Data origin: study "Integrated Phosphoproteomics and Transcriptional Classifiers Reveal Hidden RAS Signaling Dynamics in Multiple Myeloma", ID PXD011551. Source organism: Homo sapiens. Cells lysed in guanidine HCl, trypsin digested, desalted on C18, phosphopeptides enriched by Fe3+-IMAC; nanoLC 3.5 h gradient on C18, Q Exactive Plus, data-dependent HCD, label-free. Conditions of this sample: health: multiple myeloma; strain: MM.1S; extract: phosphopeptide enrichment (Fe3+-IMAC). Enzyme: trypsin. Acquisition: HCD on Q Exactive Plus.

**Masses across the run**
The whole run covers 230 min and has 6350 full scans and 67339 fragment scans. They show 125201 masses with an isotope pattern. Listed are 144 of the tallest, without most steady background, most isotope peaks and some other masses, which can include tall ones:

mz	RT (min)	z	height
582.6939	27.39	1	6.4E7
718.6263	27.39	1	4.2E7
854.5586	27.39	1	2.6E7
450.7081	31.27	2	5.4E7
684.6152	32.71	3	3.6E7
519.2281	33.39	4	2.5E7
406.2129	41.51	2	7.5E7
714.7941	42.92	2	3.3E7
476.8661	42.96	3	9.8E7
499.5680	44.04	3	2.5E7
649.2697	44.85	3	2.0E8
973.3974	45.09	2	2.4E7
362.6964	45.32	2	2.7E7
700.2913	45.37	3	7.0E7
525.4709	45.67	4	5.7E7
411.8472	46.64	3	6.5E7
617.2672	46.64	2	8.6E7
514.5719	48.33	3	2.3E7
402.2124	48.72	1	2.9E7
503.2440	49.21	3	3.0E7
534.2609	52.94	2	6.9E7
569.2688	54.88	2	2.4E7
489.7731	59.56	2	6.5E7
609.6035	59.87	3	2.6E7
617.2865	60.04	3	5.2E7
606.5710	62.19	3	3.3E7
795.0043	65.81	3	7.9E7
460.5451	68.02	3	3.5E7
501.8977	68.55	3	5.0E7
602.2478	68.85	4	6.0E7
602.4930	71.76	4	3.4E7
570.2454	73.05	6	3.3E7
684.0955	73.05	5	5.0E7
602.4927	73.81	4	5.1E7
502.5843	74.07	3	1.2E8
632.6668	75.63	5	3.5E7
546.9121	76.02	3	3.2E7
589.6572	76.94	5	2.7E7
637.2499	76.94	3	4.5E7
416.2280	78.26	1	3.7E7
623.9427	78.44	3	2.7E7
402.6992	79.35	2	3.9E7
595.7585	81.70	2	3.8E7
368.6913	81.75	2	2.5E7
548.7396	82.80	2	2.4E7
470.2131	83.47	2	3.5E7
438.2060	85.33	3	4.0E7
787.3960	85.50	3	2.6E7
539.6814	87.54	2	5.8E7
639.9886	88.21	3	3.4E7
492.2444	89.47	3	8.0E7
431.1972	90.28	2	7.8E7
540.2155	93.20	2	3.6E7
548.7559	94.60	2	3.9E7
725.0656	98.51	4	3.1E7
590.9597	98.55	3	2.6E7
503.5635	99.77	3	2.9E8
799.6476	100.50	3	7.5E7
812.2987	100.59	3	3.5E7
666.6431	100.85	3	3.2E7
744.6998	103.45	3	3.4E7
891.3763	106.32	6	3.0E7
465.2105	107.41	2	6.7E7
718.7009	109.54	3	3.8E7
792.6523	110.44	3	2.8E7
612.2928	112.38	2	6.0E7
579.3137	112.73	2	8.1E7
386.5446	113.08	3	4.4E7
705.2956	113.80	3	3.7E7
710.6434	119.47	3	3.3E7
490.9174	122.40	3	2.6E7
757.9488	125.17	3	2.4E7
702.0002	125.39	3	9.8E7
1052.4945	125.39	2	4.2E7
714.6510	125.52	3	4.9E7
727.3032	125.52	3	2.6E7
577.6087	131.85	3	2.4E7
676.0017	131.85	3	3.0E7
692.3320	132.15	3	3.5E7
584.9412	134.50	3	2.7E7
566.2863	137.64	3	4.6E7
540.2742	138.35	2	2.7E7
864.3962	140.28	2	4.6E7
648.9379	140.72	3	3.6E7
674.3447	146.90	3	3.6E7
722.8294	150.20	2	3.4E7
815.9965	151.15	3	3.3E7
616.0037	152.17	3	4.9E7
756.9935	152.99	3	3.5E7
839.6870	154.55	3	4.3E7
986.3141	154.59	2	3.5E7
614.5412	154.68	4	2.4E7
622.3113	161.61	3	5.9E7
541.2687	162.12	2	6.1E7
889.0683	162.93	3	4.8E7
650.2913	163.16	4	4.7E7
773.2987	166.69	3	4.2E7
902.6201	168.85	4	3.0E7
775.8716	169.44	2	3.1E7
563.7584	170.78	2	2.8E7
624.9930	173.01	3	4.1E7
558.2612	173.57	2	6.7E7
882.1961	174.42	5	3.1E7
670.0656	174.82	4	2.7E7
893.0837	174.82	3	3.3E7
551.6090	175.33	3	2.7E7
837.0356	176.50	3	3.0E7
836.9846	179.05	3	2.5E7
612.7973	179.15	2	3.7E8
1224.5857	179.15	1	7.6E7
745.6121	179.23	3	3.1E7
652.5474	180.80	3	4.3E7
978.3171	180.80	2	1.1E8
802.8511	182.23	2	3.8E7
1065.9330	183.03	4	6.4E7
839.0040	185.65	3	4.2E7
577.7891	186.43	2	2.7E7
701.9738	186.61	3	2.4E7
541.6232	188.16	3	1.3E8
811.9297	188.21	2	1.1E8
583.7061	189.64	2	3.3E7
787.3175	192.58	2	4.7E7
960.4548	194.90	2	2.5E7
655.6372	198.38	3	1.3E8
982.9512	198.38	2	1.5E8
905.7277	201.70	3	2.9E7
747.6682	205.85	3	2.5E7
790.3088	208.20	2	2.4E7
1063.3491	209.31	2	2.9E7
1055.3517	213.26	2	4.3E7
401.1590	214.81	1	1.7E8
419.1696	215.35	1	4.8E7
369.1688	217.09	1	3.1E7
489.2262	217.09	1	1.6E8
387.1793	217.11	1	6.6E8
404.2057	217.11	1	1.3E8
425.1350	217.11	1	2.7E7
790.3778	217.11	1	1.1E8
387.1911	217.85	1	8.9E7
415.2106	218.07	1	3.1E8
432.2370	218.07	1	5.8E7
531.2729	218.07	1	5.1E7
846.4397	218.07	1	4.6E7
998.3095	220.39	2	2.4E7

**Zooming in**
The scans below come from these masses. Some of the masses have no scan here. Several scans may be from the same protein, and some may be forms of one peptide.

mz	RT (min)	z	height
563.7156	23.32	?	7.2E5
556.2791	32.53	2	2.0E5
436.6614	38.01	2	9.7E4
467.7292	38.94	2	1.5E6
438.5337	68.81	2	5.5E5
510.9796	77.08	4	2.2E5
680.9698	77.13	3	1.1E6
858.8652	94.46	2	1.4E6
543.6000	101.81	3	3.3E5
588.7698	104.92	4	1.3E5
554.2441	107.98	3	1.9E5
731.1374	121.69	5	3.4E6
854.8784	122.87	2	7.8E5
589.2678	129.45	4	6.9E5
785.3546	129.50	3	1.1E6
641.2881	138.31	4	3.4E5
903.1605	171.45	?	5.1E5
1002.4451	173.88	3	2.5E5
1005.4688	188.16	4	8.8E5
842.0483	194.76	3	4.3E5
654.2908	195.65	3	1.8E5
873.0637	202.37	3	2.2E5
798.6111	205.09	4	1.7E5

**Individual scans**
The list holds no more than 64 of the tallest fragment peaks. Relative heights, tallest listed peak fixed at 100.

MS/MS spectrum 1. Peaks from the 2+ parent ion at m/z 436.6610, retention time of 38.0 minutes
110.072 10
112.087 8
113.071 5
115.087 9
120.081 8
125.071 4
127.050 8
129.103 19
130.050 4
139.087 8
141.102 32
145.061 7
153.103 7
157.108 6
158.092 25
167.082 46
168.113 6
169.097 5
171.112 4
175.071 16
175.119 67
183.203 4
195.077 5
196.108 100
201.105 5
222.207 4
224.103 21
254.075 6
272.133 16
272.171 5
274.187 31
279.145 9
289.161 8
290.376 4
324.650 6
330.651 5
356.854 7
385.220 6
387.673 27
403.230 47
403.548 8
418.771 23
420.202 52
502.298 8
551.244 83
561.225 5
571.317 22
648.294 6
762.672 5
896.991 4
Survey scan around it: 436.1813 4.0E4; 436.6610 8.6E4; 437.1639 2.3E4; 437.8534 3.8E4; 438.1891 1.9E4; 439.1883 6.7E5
Ion assignments: {"175.12": "y1", "289.16": "y2", "420.20": "y3", "551.24": "y4", "648.29": "y5", "324.65": "y5++", "157.11": "y1-H2O", "158.09": "y1-NH3", "272.13": "y2-NH3", "127.05": "b2-H3PO4", "224.10": "b3-H3PO4", "387.67": "precursor-H3PO4++", "112.09": "immonium R-NH3"}
First choice: GS[Phospho]PMMNR
Posterior probability: 99%
Protein: Nuclear receptor corepressor 1 (NCOR1, O75376)

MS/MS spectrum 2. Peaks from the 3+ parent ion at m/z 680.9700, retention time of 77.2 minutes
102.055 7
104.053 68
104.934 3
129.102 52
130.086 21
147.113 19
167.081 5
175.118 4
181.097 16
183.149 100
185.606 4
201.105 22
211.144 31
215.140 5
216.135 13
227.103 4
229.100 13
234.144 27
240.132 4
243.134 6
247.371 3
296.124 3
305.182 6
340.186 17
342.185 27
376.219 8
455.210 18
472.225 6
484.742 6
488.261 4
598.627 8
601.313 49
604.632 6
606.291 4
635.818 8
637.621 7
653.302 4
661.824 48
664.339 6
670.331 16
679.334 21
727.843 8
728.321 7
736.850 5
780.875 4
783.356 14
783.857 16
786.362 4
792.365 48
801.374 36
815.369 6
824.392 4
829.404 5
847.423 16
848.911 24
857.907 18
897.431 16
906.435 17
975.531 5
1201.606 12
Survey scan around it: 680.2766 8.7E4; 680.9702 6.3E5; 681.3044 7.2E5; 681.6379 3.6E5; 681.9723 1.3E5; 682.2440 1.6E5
Ion assignments: {"147.11": "y1", "234.14": "y2", "305.18": "y3", "376.22": "y4", "847.42": "y8", "975.53": "y9", "488.26": "y9++", "1201.61": "y11", "601.31": "y11++", "728.32": "y13++", "229.10": "b2", "342.19": "b3", "129.10": "y1-H2O", "130.09": "y1-NH3", "216.14": "y2-H2O", "829.40": "y8-H2O", "635.82": "y12-H3PO4++", "679.33": "y13-H3PO4++", "736.85": "y14-H3PO4++", "801.37": "y15-H3PO4++", "857.91": "y16-H3PO4++", "906.44": "y17-H3PO4++", "201.11": "a2", "183.15": "int(PI-CO)", "211.14": "int(PI)", "215.14": "int(IE-CO)", "227.10": "int(PE)", "243.13": "int(IE)", "340.19": "int(PIE)", "455.21": "int(PIED)", "102.06": "immonium E", "104.05": "immonium M"}
First choice: MPIEDSS[Phospho]PEKGREEAASK
Posterior probability: 95%
Protein: Nuclear receptor corepressor 1 (NCOR1, O75376)

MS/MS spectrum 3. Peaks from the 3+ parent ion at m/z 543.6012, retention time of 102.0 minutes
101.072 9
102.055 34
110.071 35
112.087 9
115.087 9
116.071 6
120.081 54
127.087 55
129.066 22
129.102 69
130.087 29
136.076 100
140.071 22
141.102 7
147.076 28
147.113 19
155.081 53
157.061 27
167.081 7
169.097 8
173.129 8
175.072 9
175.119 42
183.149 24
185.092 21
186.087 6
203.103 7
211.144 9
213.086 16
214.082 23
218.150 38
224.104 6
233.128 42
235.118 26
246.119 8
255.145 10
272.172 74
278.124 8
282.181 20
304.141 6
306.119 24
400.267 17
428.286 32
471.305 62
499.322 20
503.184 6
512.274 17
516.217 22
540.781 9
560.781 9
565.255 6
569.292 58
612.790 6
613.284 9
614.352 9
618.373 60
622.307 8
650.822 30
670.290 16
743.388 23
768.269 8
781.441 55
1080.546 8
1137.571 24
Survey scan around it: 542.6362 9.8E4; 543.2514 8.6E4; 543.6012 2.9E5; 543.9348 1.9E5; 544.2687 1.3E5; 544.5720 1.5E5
Ion assignments: {"175.12": "y1", "272.17": "y2", "400.27": "y3", "471.31": "y4", "618.37": "y5", "781.44": "y6", "512.27": "y9++", "1080.55": "y10", "540.78": "y10++", "1137.57": "y11", "569.29": "y11++", "650.82": "y12++", "175.07": "b2", "255.15": "y2-NH3", "560.78": "y11-NH3++", "157.06": "b2-H2O", "214.08": "b3-H2O", "147.08": "a2", "127.09": "int(GP-CO)", "155.08": "int(GP)", "186.09": "int(GQ)", "101.07": "immonium Q", "112.09": "immonium R-NH3", "120.08": "immonium F", "136.08": "immonium Y"}
First choice: SSGPYGGGGQYFAKPR
Posterior probability: 99%
Protein: Heterogeneous nuclear ribonucleoprotein A1 (HNRNPA1, P09651)

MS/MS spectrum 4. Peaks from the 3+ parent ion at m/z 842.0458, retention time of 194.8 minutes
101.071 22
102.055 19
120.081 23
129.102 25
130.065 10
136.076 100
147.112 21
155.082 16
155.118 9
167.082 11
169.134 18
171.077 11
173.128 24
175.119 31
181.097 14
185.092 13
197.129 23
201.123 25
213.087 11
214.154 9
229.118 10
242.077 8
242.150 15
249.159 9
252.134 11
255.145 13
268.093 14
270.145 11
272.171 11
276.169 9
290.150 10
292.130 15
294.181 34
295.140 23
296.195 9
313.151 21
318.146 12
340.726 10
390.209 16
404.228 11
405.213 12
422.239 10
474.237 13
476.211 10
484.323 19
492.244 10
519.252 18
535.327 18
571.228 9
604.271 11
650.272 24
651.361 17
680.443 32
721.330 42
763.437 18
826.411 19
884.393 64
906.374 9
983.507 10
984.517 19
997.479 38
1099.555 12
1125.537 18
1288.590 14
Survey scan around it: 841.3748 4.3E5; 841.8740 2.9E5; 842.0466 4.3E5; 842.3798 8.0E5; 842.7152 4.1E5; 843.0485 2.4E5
Ion assignments: {"175.12": "y1", "276.17": "y2", "390.21": "y3", "519.25": "y4", "721.33": "y6", "884.39": "y7", "997.48": "y8", "1125.54": "y9", "1288.59": "y10", "242.15": "b2", "826.41": "b8-H3PO4", "906.37": "b8-H2O", "101.07": "a1", "214.15": "a2", "295.14": "int(PSQ-H2O)", "313.15": "int(PSQ)", "318.15": "int(PGY)", "405.21": "int(YQL)", "476.21": "int(YPSQ)", "604.27": "int(PSQYQ)", "102.06": "immonium E", "136.08": "immonium Y"}
First choice: QLS[Phospho]PTPGYPSQYQLYAMENTR
Posterior probability: 50%
Could also be: QLSPT[Phospho]PGYPSQYQLYAMENTR (45%)
These differ only in where the modification sits.
Protein: Nuclear receptor corepressor 1 (NCOR1, O75376)

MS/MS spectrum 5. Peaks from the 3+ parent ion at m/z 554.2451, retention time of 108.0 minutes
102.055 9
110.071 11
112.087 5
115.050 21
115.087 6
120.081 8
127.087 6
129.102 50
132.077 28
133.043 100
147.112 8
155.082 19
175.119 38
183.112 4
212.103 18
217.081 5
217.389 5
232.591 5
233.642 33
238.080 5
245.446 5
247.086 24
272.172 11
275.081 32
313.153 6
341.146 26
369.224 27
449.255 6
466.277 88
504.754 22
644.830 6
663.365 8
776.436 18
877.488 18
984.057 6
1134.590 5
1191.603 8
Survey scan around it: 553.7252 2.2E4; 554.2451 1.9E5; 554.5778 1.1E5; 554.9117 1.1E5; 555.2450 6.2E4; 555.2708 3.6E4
Ion assignments: {"175.12": "y1", "272.17": "y2", "369.22": "y3", "466.28": "y4", "233.64": "y4++", "115.05": "b2", "275.08": "b3", "449.26": "y4-NH3", "776.44": "y7-H3PO4", "877.49": "y8-H3PO4", "1134.59": "y11-H3PO4", "1191.60": "y12-H3PO4", "644.83": "y13-H3PO4++", "247.09": "a3", "127.09": "int(PG-CO)", "155.08": "int(PG)", "212.10": "int(PGG)", "341.15": "int(PGGE)", "102.06": "immonium E", "112.09": "immonium R-NH3", "133.04": "immonium C(cam)"}
First choice: GGC[Carbamidomethyl]PGGEATLS[Phospho]QPPPR
Posterior probability: 98%
Protein: Transcription factor BTF3 (BTF3, P20290)

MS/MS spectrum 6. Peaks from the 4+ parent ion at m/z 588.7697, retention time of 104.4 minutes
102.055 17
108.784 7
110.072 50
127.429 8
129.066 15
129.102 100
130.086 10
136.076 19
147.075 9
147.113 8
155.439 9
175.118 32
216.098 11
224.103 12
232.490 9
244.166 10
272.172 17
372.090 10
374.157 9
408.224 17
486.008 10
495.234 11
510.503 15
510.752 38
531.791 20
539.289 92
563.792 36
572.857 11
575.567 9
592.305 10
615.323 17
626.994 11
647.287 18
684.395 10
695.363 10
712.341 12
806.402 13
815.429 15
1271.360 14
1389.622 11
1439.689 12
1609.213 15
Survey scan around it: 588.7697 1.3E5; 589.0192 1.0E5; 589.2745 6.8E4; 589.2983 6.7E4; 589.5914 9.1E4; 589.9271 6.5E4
Ion assignments: none
First choice: none found

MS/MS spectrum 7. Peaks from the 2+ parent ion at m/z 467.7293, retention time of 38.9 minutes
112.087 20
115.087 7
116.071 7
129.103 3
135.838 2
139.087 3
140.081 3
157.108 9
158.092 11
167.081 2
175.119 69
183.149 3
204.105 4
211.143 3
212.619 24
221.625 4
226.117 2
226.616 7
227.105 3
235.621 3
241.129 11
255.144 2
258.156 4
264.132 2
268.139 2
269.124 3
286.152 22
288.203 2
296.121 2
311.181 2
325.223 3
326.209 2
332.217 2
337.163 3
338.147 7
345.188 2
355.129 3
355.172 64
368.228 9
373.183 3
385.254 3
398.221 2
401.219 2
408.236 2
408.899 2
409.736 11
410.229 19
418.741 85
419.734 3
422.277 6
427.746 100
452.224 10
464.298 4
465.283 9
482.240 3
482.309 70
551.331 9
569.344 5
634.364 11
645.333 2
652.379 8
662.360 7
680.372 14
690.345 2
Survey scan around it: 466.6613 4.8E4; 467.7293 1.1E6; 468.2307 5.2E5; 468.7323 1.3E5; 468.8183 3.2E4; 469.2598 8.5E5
Ion assignments: {"175.12": "y1", "288.20": "y2", "385.25": "y3", "482.31": "y4", "286.15": "b2", "157.11": "y1-H2O", "158.09": "y1-NH3", "368.23": "y3-NH3", "464.30": "y4-H2O", "465.28": "y4-NH3", "551.33": "y5-H3PO4", "680.37": "y6-H3PO4", "268.14": "b2-H2O", "269.12": "b2-NH3", "355.17": "b3-H3PO4", "452.22": "b4-H3PO4", "226.62": "b4-H3PO4++", "662.36": "b6-H3PO4", "258.16": "a2", "418.74": "precursor-H3PO4++", "183.15": "int(PI-CO)", "211.14": "int(PI)", "112.09": "immonium R-NH3"}
First choice: RES[Phospho]PPIR
Posterior probability: 99%
Protein: Nuclear receptor corepressor 1 (NCOR1, O75376)

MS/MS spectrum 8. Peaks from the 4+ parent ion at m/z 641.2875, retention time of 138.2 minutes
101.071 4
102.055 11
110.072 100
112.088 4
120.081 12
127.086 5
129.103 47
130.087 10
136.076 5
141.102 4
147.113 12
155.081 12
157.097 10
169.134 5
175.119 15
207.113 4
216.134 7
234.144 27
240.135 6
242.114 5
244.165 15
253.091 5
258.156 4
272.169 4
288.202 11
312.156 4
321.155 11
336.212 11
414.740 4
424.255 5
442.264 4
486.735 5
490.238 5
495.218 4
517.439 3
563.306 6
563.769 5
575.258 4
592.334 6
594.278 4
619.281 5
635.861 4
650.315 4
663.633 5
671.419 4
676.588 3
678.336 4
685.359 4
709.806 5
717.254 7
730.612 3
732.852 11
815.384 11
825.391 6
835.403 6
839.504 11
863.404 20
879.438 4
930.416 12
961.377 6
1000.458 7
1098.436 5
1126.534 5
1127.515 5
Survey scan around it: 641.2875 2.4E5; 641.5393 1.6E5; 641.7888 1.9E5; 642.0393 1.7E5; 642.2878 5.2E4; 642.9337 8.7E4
Ion assignments: {"147.11": "y1", "234.14": "y2", "563.31": "y5", "678.34": "y6", "815.38": "y7", "930.42": "y8", "1126.53": "y10", "563.77": "y10++", "732.85": "y14++", "258.16": "b2", "717.25": "b5", "961.38": "b7", "1098.44": "b8", "129.10": "y1-H2O", "130.09": "y1-NH3", "216.13": "y2-H2O", "490.24": "b4-H3PO4", "619.28": "b5-H3PO4", "863.40": "b7-H3PO4", "1000.46": "b8-H3PO4", "709.81": "b12-H2O++", "825.39": "b15-H3PO4++", "127.09": "int(PG-CO)", "155.08": "int(PG)", "242.11": "int(GPS)", "253.09": "int(DH)", "312.16": "int(PVD)", "102.06": "immonium E", "110.07": "immonium H", "112.09": "immonium R-NH3", "120.08": "immonium F", "136.08": "immonium Y"}
First choice: RTS[Phospho]YEPFHPGPSPVDHDSLESK
Posterior probability: 95%
Could also be: RT[Phospho]SYEPFHPGPSPVDHDSLESK (5%)
These differ only in where the modification sits.
Protein: Nuclear receptor corepressor 1 (NCOR1, O75376)

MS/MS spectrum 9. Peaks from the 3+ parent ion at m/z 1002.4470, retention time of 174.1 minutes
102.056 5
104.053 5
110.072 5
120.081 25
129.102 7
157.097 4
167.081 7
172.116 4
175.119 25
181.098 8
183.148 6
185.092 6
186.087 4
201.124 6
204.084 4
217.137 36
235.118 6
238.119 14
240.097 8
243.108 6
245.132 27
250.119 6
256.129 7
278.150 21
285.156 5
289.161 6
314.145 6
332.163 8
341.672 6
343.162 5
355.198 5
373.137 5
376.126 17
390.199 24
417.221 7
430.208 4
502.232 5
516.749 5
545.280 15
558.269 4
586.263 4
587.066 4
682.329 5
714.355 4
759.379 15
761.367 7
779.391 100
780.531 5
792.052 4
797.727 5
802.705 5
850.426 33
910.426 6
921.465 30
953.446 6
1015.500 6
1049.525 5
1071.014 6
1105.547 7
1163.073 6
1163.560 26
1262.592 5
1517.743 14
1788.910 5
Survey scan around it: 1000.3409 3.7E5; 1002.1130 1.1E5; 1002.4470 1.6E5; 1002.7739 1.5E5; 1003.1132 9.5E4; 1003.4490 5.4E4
Ion assignments: {"175.12": "y1", "289.16": "y2", "417.22": "y3", "545.28": "y4", "682.33": "y5", "341.67": "y5++", "779.39": "y6", "390.20": "y6++", "850.43": "y7", "921.47": "y8", "1049.53": "y9", "1163.56": "y10", "1517.74": "y14", "759.38": "y14++", "910.43": "y17++", "1015.50": "y19++", "245.13": "b2", "332.16": "b3", "516.75": "y9-NH3++", "1105.55": "y21-H3PO4++", "502.23": "b5-H3PO4", "217.14": "a2", "157.10": "int(PS-CO)", "167.08": "int(PS-H2O)", "185.09": "int(PS)", "201.12": "int(LS)", "235.12": "int(PH)", "238.12": "int(APS-H2O)", "243.11": "int(NQ)", "256.13": "int(APS)", "285.16": "int(AVN)", "314.15": "int(NQA)", "355.20": "int(PSAV)", "376.13": "int(T[Phospho]PP)", "586.26": "int(PPT[Phospho]PI)", "104.05": "immonium M", "110.07": "immonium H"}
First choice: MLSST[Phospho]PPT[Phospho]PIAC[Carbamidomethyl]APSAVNQAAPHQQNR selected as M+1
Posterior probability: 65%
Could also be: MLSS[Phospho]TPPT[Phospho]PIAC[Carbamidomethyl]APSAVNQAAPHQQNR selected as M+1 (30%)
These differ only in where the modification sits.
Protein: Nuclear receptor corepressor 1 (NCOR1, O75376)

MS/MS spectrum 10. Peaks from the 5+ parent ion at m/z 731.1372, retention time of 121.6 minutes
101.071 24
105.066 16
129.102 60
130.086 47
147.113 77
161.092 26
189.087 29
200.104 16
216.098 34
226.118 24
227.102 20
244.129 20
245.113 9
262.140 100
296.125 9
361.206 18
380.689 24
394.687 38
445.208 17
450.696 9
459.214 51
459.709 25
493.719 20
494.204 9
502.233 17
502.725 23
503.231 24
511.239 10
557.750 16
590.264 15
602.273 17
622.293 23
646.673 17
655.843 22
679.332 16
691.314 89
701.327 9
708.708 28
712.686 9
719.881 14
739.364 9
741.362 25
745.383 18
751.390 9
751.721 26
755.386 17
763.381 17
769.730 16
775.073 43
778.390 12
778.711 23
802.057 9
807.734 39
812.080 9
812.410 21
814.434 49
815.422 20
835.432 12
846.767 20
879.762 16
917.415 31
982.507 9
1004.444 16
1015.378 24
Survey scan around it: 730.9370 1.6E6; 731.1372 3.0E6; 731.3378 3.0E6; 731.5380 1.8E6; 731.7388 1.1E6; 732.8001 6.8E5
Ion assignments: {"147.11": "y1", "262.14": "y2", "361.21": "y3", "814.43": "y7", "739.36": "y13++", "679.33": "y17+++", "741.36": "y19+++", "807.73": "y21+++", "189.09": "b2", "622.29": "b5", "1015.38": "b8", "129.10": "y1-H2O", "130.09": "y1-NH3", "244.13": "y2-H2O", "245.11": "y2-NH3", "982.51": "y9-H3PO4", "691.31": "b6-H3PO4", "394.69": "b7-H3PO4++", "917.42": "b8-H3PO4", "459.21": "b8-H3PO4++", "1004.44": "b9-H3PO4", "502.73": "b9-H3PO4++", "602.27": "b11-H3PO4++", "161.09": "a2", "200.10": "int(QA)", "216.10": "int(SQ)", "227.10": "int(PE)", "101.07": "immonium Q", "503.23": "b9-H3PO4++ M+1"}
First choice: TSNRYS[Phospho]PESQAQSVHHQRPGSRVS[Phospho]PENLVDK selected as M+1
Posterior probability: 80%
Could also be: TSNRYS[Phospho]PESQAQSVHHQRPGS[Phospho]RVSPENLVDK selected as M+1 (10%)
These differ only in where the modification sits.
Protein: Nuclear receptor corepressor 1 (NCOR1, O75376)

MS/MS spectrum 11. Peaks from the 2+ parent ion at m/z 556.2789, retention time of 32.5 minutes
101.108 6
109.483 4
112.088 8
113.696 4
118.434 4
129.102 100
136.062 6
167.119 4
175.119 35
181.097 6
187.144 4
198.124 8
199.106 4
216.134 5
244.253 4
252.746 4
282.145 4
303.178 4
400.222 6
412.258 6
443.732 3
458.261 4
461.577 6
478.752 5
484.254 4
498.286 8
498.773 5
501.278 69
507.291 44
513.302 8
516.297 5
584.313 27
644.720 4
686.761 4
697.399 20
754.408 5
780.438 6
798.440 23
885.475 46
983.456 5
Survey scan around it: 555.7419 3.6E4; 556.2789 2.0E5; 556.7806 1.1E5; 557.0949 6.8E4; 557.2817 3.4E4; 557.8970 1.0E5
Ion assignments: {"175.12": "y1", "303.18": "y2", "501.28": "y4", "983.46": "y8", "216.13": "b2", "484.25": "y4-NH3", "584.31": "y5-H3PO4", "697.40": "y6-H3PO4", "798.44": "y7-H3PO4", "885.48": "y8-H3PO4", "198.12": "b2-H2O", "199.11": "b2-NH3", "412.26": "b4-H2O", "513.30": "b5-H3PO4", "101.11": "a1", "507.29": "precursor-H3PO4++", "112.09": "immonium R-NH3"}
First choice: KSTLT[Phospho]PTQR
Posterior probability: 99%
Protein: Nuclear receptor corepressor 1 (NCOR1, O75376)

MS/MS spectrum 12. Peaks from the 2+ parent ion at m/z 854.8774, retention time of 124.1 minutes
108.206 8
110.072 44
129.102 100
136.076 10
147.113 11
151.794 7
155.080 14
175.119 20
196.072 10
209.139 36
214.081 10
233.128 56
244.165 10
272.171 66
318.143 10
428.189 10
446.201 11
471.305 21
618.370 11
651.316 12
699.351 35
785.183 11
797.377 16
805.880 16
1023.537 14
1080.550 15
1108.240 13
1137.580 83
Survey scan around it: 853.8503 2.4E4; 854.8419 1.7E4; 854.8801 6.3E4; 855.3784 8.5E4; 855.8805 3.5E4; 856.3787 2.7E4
Relative to scan 3, this peptide measures about 79.96 Da heavier. The peaks in common include scan 3's y1, y2, y4, y5, y10 and y11.
Ion assignments: {"175.12": "y1", "272.17": "y2", "471.31": "y4", "618.37": "y5", "1023.54": "y9", "1080.55": "y10", "1137.58": "y11", "699.35": "y13++", "214.08": "b3-H3PO4", "805.88": "precursor-H3PO4++", "155.08": "int(GP)", "318.14": "int(GPY)", "136.08": "immonium Y"}
First choice: SS[Phospho]GPYGGGGQYFAKPR
Posterior probability: 50%
Could also be: S[Phospho]SGPYGGGGQYFAKPR (45%)
These differ only in where the modification sits.
Protein: Heterogeneous nuclear ribonucleoprotein A1 (HNRNPA1, P09651)

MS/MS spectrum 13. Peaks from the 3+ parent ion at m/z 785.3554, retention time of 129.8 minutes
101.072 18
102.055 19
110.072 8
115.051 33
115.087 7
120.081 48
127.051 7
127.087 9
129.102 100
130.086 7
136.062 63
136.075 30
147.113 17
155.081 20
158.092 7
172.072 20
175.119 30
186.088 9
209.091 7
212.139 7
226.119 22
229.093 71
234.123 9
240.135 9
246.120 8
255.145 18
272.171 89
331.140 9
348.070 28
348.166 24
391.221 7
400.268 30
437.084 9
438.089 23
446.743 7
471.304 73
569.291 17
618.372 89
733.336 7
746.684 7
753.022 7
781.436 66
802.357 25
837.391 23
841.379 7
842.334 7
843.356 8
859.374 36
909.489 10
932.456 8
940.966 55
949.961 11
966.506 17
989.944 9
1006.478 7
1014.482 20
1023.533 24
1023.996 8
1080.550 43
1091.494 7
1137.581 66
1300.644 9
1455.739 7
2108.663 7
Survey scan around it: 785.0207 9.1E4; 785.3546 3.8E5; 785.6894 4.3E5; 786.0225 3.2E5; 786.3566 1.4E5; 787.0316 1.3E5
Relative to scan 3, this peptide measures about 725.26 Da heavier. Recurring here: scan 3's y2, y3, y4, y5, y6, y10, y11 and y11++.
Ion assignments: {"175.12": "y1", "272.17": "y2", "400.27": "y3", "471.30": "y4", "618.37": "y5", "781.44": "y6", "391.22": "y6++", "909.49": "y7", "966.51": "y8", "1023.53": "y9", "1080.55": "y10", "1137.58": "y11", "569.29": "y11++", "1300.64": "y12", "989.94": "y19++", "115.05": "b2", "229.09": "b3", "733.34": "b8", "158.09": "y1-NH3", "255.15": "y2-NH3", "446.74": "y7-NH3++", "940.97": "y19-H3PO4++", "1014.48": "y20-H3PO4++", "802.36": "b9-H3PO4", "859.37": "b10-H3PO4", "127.09": "int(GP-CO)", "155.08": "int(GP)", "172.07": "int(GN)", "186.09": "int(GQ)", "101.07": "immonium Q", "120.08": "immonium F", "136.08": "immonium Y"}
First choice: GGNFGGRSS[Phospho]GPYGGGGQYFAKPR
Posterior probability: 90%
Could also be: GGNFGGRS[Phospho]SGPYGGGGQYFAKPR (5%)
These differ only in where the modification sits.
Protein: Heterogeneous nuclear ribonucleoprotein A1 (HNRNPA1, P09651)

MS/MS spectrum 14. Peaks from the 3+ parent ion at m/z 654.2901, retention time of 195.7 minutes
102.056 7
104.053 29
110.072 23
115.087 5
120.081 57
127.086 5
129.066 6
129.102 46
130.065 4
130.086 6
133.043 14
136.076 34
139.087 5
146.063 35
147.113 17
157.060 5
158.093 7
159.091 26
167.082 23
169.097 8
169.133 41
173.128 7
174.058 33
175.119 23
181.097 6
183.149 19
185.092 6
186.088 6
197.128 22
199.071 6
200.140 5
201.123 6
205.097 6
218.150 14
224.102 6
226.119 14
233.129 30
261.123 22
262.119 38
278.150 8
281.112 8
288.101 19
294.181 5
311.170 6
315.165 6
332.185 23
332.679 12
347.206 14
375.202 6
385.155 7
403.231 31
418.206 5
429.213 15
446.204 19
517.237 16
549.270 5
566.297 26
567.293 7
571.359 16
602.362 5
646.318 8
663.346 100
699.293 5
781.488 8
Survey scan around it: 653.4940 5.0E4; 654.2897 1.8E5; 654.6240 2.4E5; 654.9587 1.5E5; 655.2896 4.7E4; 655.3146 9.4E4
Ion assignments: {"147.11": "y1", "218.15": "y2", "403.23": "y4", "566.30": "y5", "663.35": "y6", "174.06": "b1", "288.10": "b2", "385.16": "b3", "129.10": "y1-H2O", "130.09": "y1-NH3", "200.14": "y2-H2O", "201.12": "y2-NH3", "315.17": "y3-NH3", "549.27": "y5-NH3", "646.32": "y6-NH3", "146.06": "a1", "311.17": "int(NPV)", "446.20": "int(PYAN)", "517.24": "int(PYANA)", "104.05": "immonium M", "136.08": "immonium Y"}
First choice: [Acetyl]-MNPVYS[Phospho]PGSSGVPYANAK
Posterior probability: 40%
Could also be: [Acetyl]-MNPVYSPGSS[Phospho]GVPYANAK (25%); [Acetyl]-MNPVYSPGS[Phospho]SGVPYANAK (20%)
These differ only in where the modification sits.
Protein: Myelin-associated neurite-outgrowth inhibitor (FAM168B, A1KXE4)

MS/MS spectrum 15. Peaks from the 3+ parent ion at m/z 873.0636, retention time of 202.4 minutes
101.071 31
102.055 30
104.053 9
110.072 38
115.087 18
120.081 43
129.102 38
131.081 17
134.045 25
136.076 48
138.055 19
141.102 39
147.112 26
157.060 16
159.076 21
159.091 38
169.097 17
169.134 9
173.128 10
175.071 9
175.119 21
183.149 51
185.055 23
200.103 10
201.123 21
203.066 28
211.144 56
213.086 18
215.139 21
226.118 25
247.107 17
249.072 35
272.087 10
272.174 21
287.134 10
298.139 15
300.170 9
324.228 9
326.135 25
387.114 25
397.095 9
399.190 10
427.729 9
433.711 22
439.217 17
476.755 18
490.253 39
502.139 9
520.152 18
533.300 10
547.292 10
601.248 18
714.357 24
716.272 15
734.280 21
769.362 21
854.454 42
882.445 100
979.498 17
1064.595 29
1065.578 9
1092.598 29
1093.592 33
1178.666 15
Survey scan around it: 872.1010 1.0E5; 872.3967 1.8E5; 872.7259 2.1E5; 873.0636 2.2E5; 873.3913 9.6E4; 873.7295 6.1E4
Ion assignments: {"134.05": "y1", "249.07": "y2", "300.17": "b2", "714.36": "b5", "882.45": "b7", "979.50": "b8", "490.25": "b8++", "520.15": "y5-H3PO4", "734.28": "y7-H3PO4", "272.17": "a2", "854.45": "a7", "287.13": "int(SAQ)", "298.14": "int(EPA)", "324.23": "int(PLL)", "101.07": "immonium Q", "102.06": "immonium E", "136.08": "immonium Y", "159.09": "immonium W"}
First choice: IWEREPAPLLSAQYETLS[Phospho]DSDD selected as M+2
Posterior probability: 50%
Could also be: IWEREPAPLLS[Phospho]AQYETLSDSDD selected as M+2 (20%); IWEREPAPLLSAQYETLSDS[Phospho]DD selected as M+2 (10%); IWEREPAPLLSAQYET[Phospho]LSDSDD selected as M+2 (5%); something else (15%)
These differ only in where the modification sits.
Protein: Nuclear receptor corepressor 1 (NCOR1, O75376)

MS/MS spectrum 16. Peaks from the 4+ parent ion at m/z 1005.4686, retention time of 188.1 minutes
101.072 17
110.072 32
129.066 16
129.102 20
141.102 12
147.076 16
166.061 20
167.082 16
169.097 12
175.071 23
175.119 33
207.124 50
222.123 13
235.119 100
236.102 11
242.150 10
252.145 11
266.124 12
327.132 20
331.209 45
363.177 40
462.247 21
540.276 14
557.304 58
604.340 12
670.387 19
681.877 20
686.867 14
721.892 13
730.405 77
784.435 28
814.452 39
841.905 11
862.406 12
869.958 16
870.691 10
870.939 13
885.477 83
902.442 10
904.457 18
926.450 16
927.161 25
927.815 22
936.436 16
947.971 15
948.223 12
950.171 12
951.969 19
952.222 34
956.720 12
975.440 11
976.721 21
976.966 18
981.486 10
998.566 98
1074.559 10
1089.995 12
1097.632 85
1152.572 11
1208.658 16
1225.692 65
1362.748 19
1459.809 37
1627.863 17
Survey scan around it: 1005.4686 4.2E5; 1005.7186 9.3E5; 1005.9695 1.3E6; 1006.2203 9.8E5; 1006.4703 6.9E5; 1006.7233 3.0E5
Ion assignments: {"175.12": "y1", "331.21": "y3", "557.30": "y5", "670.39": "y6", "784.44": "y7", "885.48": "y8", "998.57": "y9", "1097.63": "y10", "1225.69": "y11", "1362.75": "y12", "681.88": "y12++", "1459.81": "y13", "730.41": "y13++", "814.45": "y15++", "927.16": "y24+++", "175.07": "b2", "540.28": "y5-NH3", "1208.66": "y11-NH3", "604.34": "y11-H2O++", "721.89": "y13-NH3++", "869.96": "y16-NH3++", "147.08": "a2", "141.10": "int(PA-CO)", "169.10": "int(PA)", "207.12": "int(PH-CO)", "235.12": "int(PH)", "242.15": "int(LQ)", "266.12": "int(HQ)", "363.18": "int(PHQ)", "462.25": "int(PHQV)", "101.07": "immonium Q", "110.07": "immonium H"}
First choice: SSTS[Phospho]PC[Carbamidomethyl]GTSKS[Phospho]PNREWEVLQPAPHQVITNLPEGVR
Posterior probability: 40%
Could also be: SSTS[Phospho]PC[Carbamidomethyl]GTS[Phospho]KSPNREWEVLQPAPHQVITNLPEGVR (10%); SSTSPC[Carbamidomethyl]GTS[Phospho]KS[Phospho]PNREWEVLQPAPHQVITNLPEGVR (5%); SST[Phospho]SPC[Carbamidomethyl]GTSKS[Phospho]PNREWEVLQPAPHQVITNLPEGVR (5%); something else (40%)
These differ only in where the modification sits.
Protein: Nuclear receptor corepressor 1 (NCOR1, O75376), if the peptide is right

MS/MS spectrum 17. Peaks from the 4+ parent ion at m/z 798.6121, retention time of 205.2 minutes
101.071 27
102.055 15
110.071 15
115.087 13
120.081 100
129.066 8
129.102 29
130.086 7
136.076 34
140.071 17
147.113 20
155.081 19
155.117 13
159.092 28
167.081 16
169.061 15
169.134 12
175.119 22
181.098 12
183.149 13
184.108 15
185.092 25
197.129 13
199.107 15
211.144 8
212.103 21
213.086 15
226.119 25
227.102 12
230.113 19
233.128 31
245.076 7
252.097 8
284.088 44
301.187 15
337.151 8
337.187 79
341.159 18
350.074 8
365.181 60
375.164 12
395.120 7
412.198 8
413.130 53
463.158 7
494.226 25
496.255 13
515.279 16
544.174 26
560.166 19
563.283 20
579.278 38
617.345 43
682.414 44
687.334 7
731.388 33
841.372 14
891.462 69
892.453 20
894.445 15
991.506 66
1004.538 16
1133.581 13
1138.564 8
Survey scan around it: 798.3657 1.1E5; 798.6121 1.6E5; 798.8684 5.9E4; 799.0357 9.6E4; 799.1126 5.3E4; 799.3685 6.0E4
Ion assignments: {"175.12": "y1", "617.35": "y5", "731.39": "y6", "894.45": "y7", "991.51": "y8", "496.26": "y8++", "1138.56": "y9", "230.11": "b2", "212.10": "b2-H2O", "213.09": "b2-NH3", "101.07": "a1", "341.16": "int(PGW)", "375.16": "int(PYN)", "412.20": "int(PGWA)", "102.06": "immonium E", "120.08": "immonium F", "136.08": "immonium Y", "159.09": "immonium W"}
First choice: QTPGWAWEDRPS[Phospho]STGSTQFPYNPLTMR selected as M+1
Posterior probability: 25%
Could also be: QTPGWAWEDRPSS[Phospho]TGSTQFPYNPLTMR selected as M+1 (20%); QTPGWAWEDRPSSTGS[Phospho]TQFPYNPLTMR selected as M+1 (15%); QTPGWAWEDRPSST[Phospho]GSTQFPYNPLTMR selected as M+1 (10%); something else (30%)
These differ only in where the modification sits.
Protein: Nuclear receptor corepressor 1 (NCOR1, O75376), if the peptide is right

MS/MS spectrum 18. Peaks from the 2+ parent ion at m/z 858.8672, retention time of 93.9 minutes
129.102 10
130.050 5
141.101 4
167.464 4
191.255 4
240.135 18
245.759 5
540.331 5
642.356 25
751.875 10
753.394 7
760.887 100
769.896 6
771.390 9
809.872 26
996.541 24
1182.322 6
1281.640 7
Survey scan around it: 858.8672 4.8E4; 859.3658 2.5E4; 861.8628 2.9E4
Ion assignments: {"642.36": "y5", "771.39": "y6", "996.54": "y8", "753.39": "y6-H2O", "1281.64": "y11-H3PO4", "240.14": "b2-H3PO4", "809.87": "precursor-H3PO4++"}
First choice: [Acetyl]-S[Phospho]KSES[Phospho]PKEPEQLR
Posterior probability: 65%
Could also be: [Acetyl]-S[Phospho]KS[Phospho]ESPKEPEQLR (15%); [Acetyl]-SKS[Phospho]ES[Phospho]PKEPEQLR (5%)
These differ only in where the modification sits.
Protein: Heterogeneous nuclear ribonucleoprotein A1 (HNRNPA1, P09651) (or a close relative)

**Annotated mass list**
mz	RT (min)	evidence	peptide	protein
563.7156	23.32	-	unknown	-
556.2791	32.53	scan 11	KSTLT[Phospho]PTQR	NCOR1
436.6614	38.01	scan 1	GS[Phospho]PMMNR	NCOR1
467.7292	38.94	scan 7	RES[Phospho]PPIR	NCOR1
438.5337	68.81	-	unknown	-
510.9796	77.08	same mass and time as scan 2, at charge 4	MPIEDSS[Phospho]PEKGREEAASK	NCOR1
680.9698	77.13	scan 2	MPIEDSS[Phospho]PEKGREEAASK	NCOR1
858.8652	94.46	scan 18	[Acetyl]-S[Phospho]KSES[Phospho]PKEPEQLR (site uncertain)	HNRNPA1 (or a close relative)
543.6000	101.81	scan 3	SSGPYGGGGQYFAKPR	HNRNPA1
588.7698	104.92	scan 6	unknown	-
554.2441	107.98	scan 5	GGC[Carbamidomethyl]PGGEATLS[Phospho]QPPPR	BTF3
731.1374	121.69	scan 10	TSNRYS[Phospho]PESQAQSVHHQRPGSRVS[Phospho]PENLVDK selected as M+1 (site uncertain)	NCOR1
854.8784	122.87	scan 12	SS[Phospho]GPYGGGGQYFAKPR (site uncertain)	HNRNPA1
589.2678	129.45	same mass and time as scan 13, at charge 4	GGNFGGRSS[Phospho]GPYGGGGQYFAKPR (site uncertain)	HNRNPA1
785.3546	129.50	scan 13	GGNFGGRSS[Phospho]GPYGGGGQYFAKPR (site uncertain)	HNRNPA1
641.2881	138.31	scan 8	RTS[Phospho]YEPFHPGPSPVDHDSLESK (site uncertain)	NCOR1
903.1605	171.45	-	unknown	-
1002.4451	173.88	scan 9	MLSST[Phospho]PPT[Phospho]PIAC[Carbamidomethyl]APSAVNQAAPHQQNR selected as M+1 (site uncertain)	NCOR1
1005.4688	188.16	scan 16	SSTS[Phospho]PC[Carbamidomethyl]GTSKS[Phospho]PNREWEVLQPAPHQVITNLPEGVR (only a guess)	NCOR1, if the peptide is right
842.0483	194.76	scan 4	QLS[Phospho]PTPGYPSQYQLYAMENTR (site uncertain)	NCOR1
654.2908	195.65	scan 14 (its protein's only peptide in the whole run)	[Acetyl]-MNPVYS[Phospho]PGSSGVPYANAK (site uncertain)	FAM168B (rests on one peptide)
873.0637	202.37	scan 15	IWEREPAPLLSAQYETLS[Phospho]DSDD selected as M+2 (site uncertain)	NCOR1
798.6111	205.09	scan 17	QTPGWAWEDRPS[Phospho]STGSTQFPYNPLTMR selected as M+1 (only a guess)	NCOR1, if the peptide is right

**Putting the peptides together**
- Scans 1, 2, 4, 7, 8, 9, 10, 11 and 15: 9 peptides of Nuclear receptor corepressor 1 (NCOR1, O75376). These scans cover residues 86-107, 1190-1207, 1320-1326, 1495-1501, 1518-1526, 1590-1610, 2097-2127 and 2392-2440 of its 2440 residues. Scans 16 and 17 may belong here too.
- Scans 3, 12, 13 and 18: 3 peptides of Heterogeneous nuclear ribonucleoprotein A1 (HNRNPA1, P09651). These scans cover residues 2-14 and 330-352 of its 372 residues. 1 of the peptides could also come from a close relative.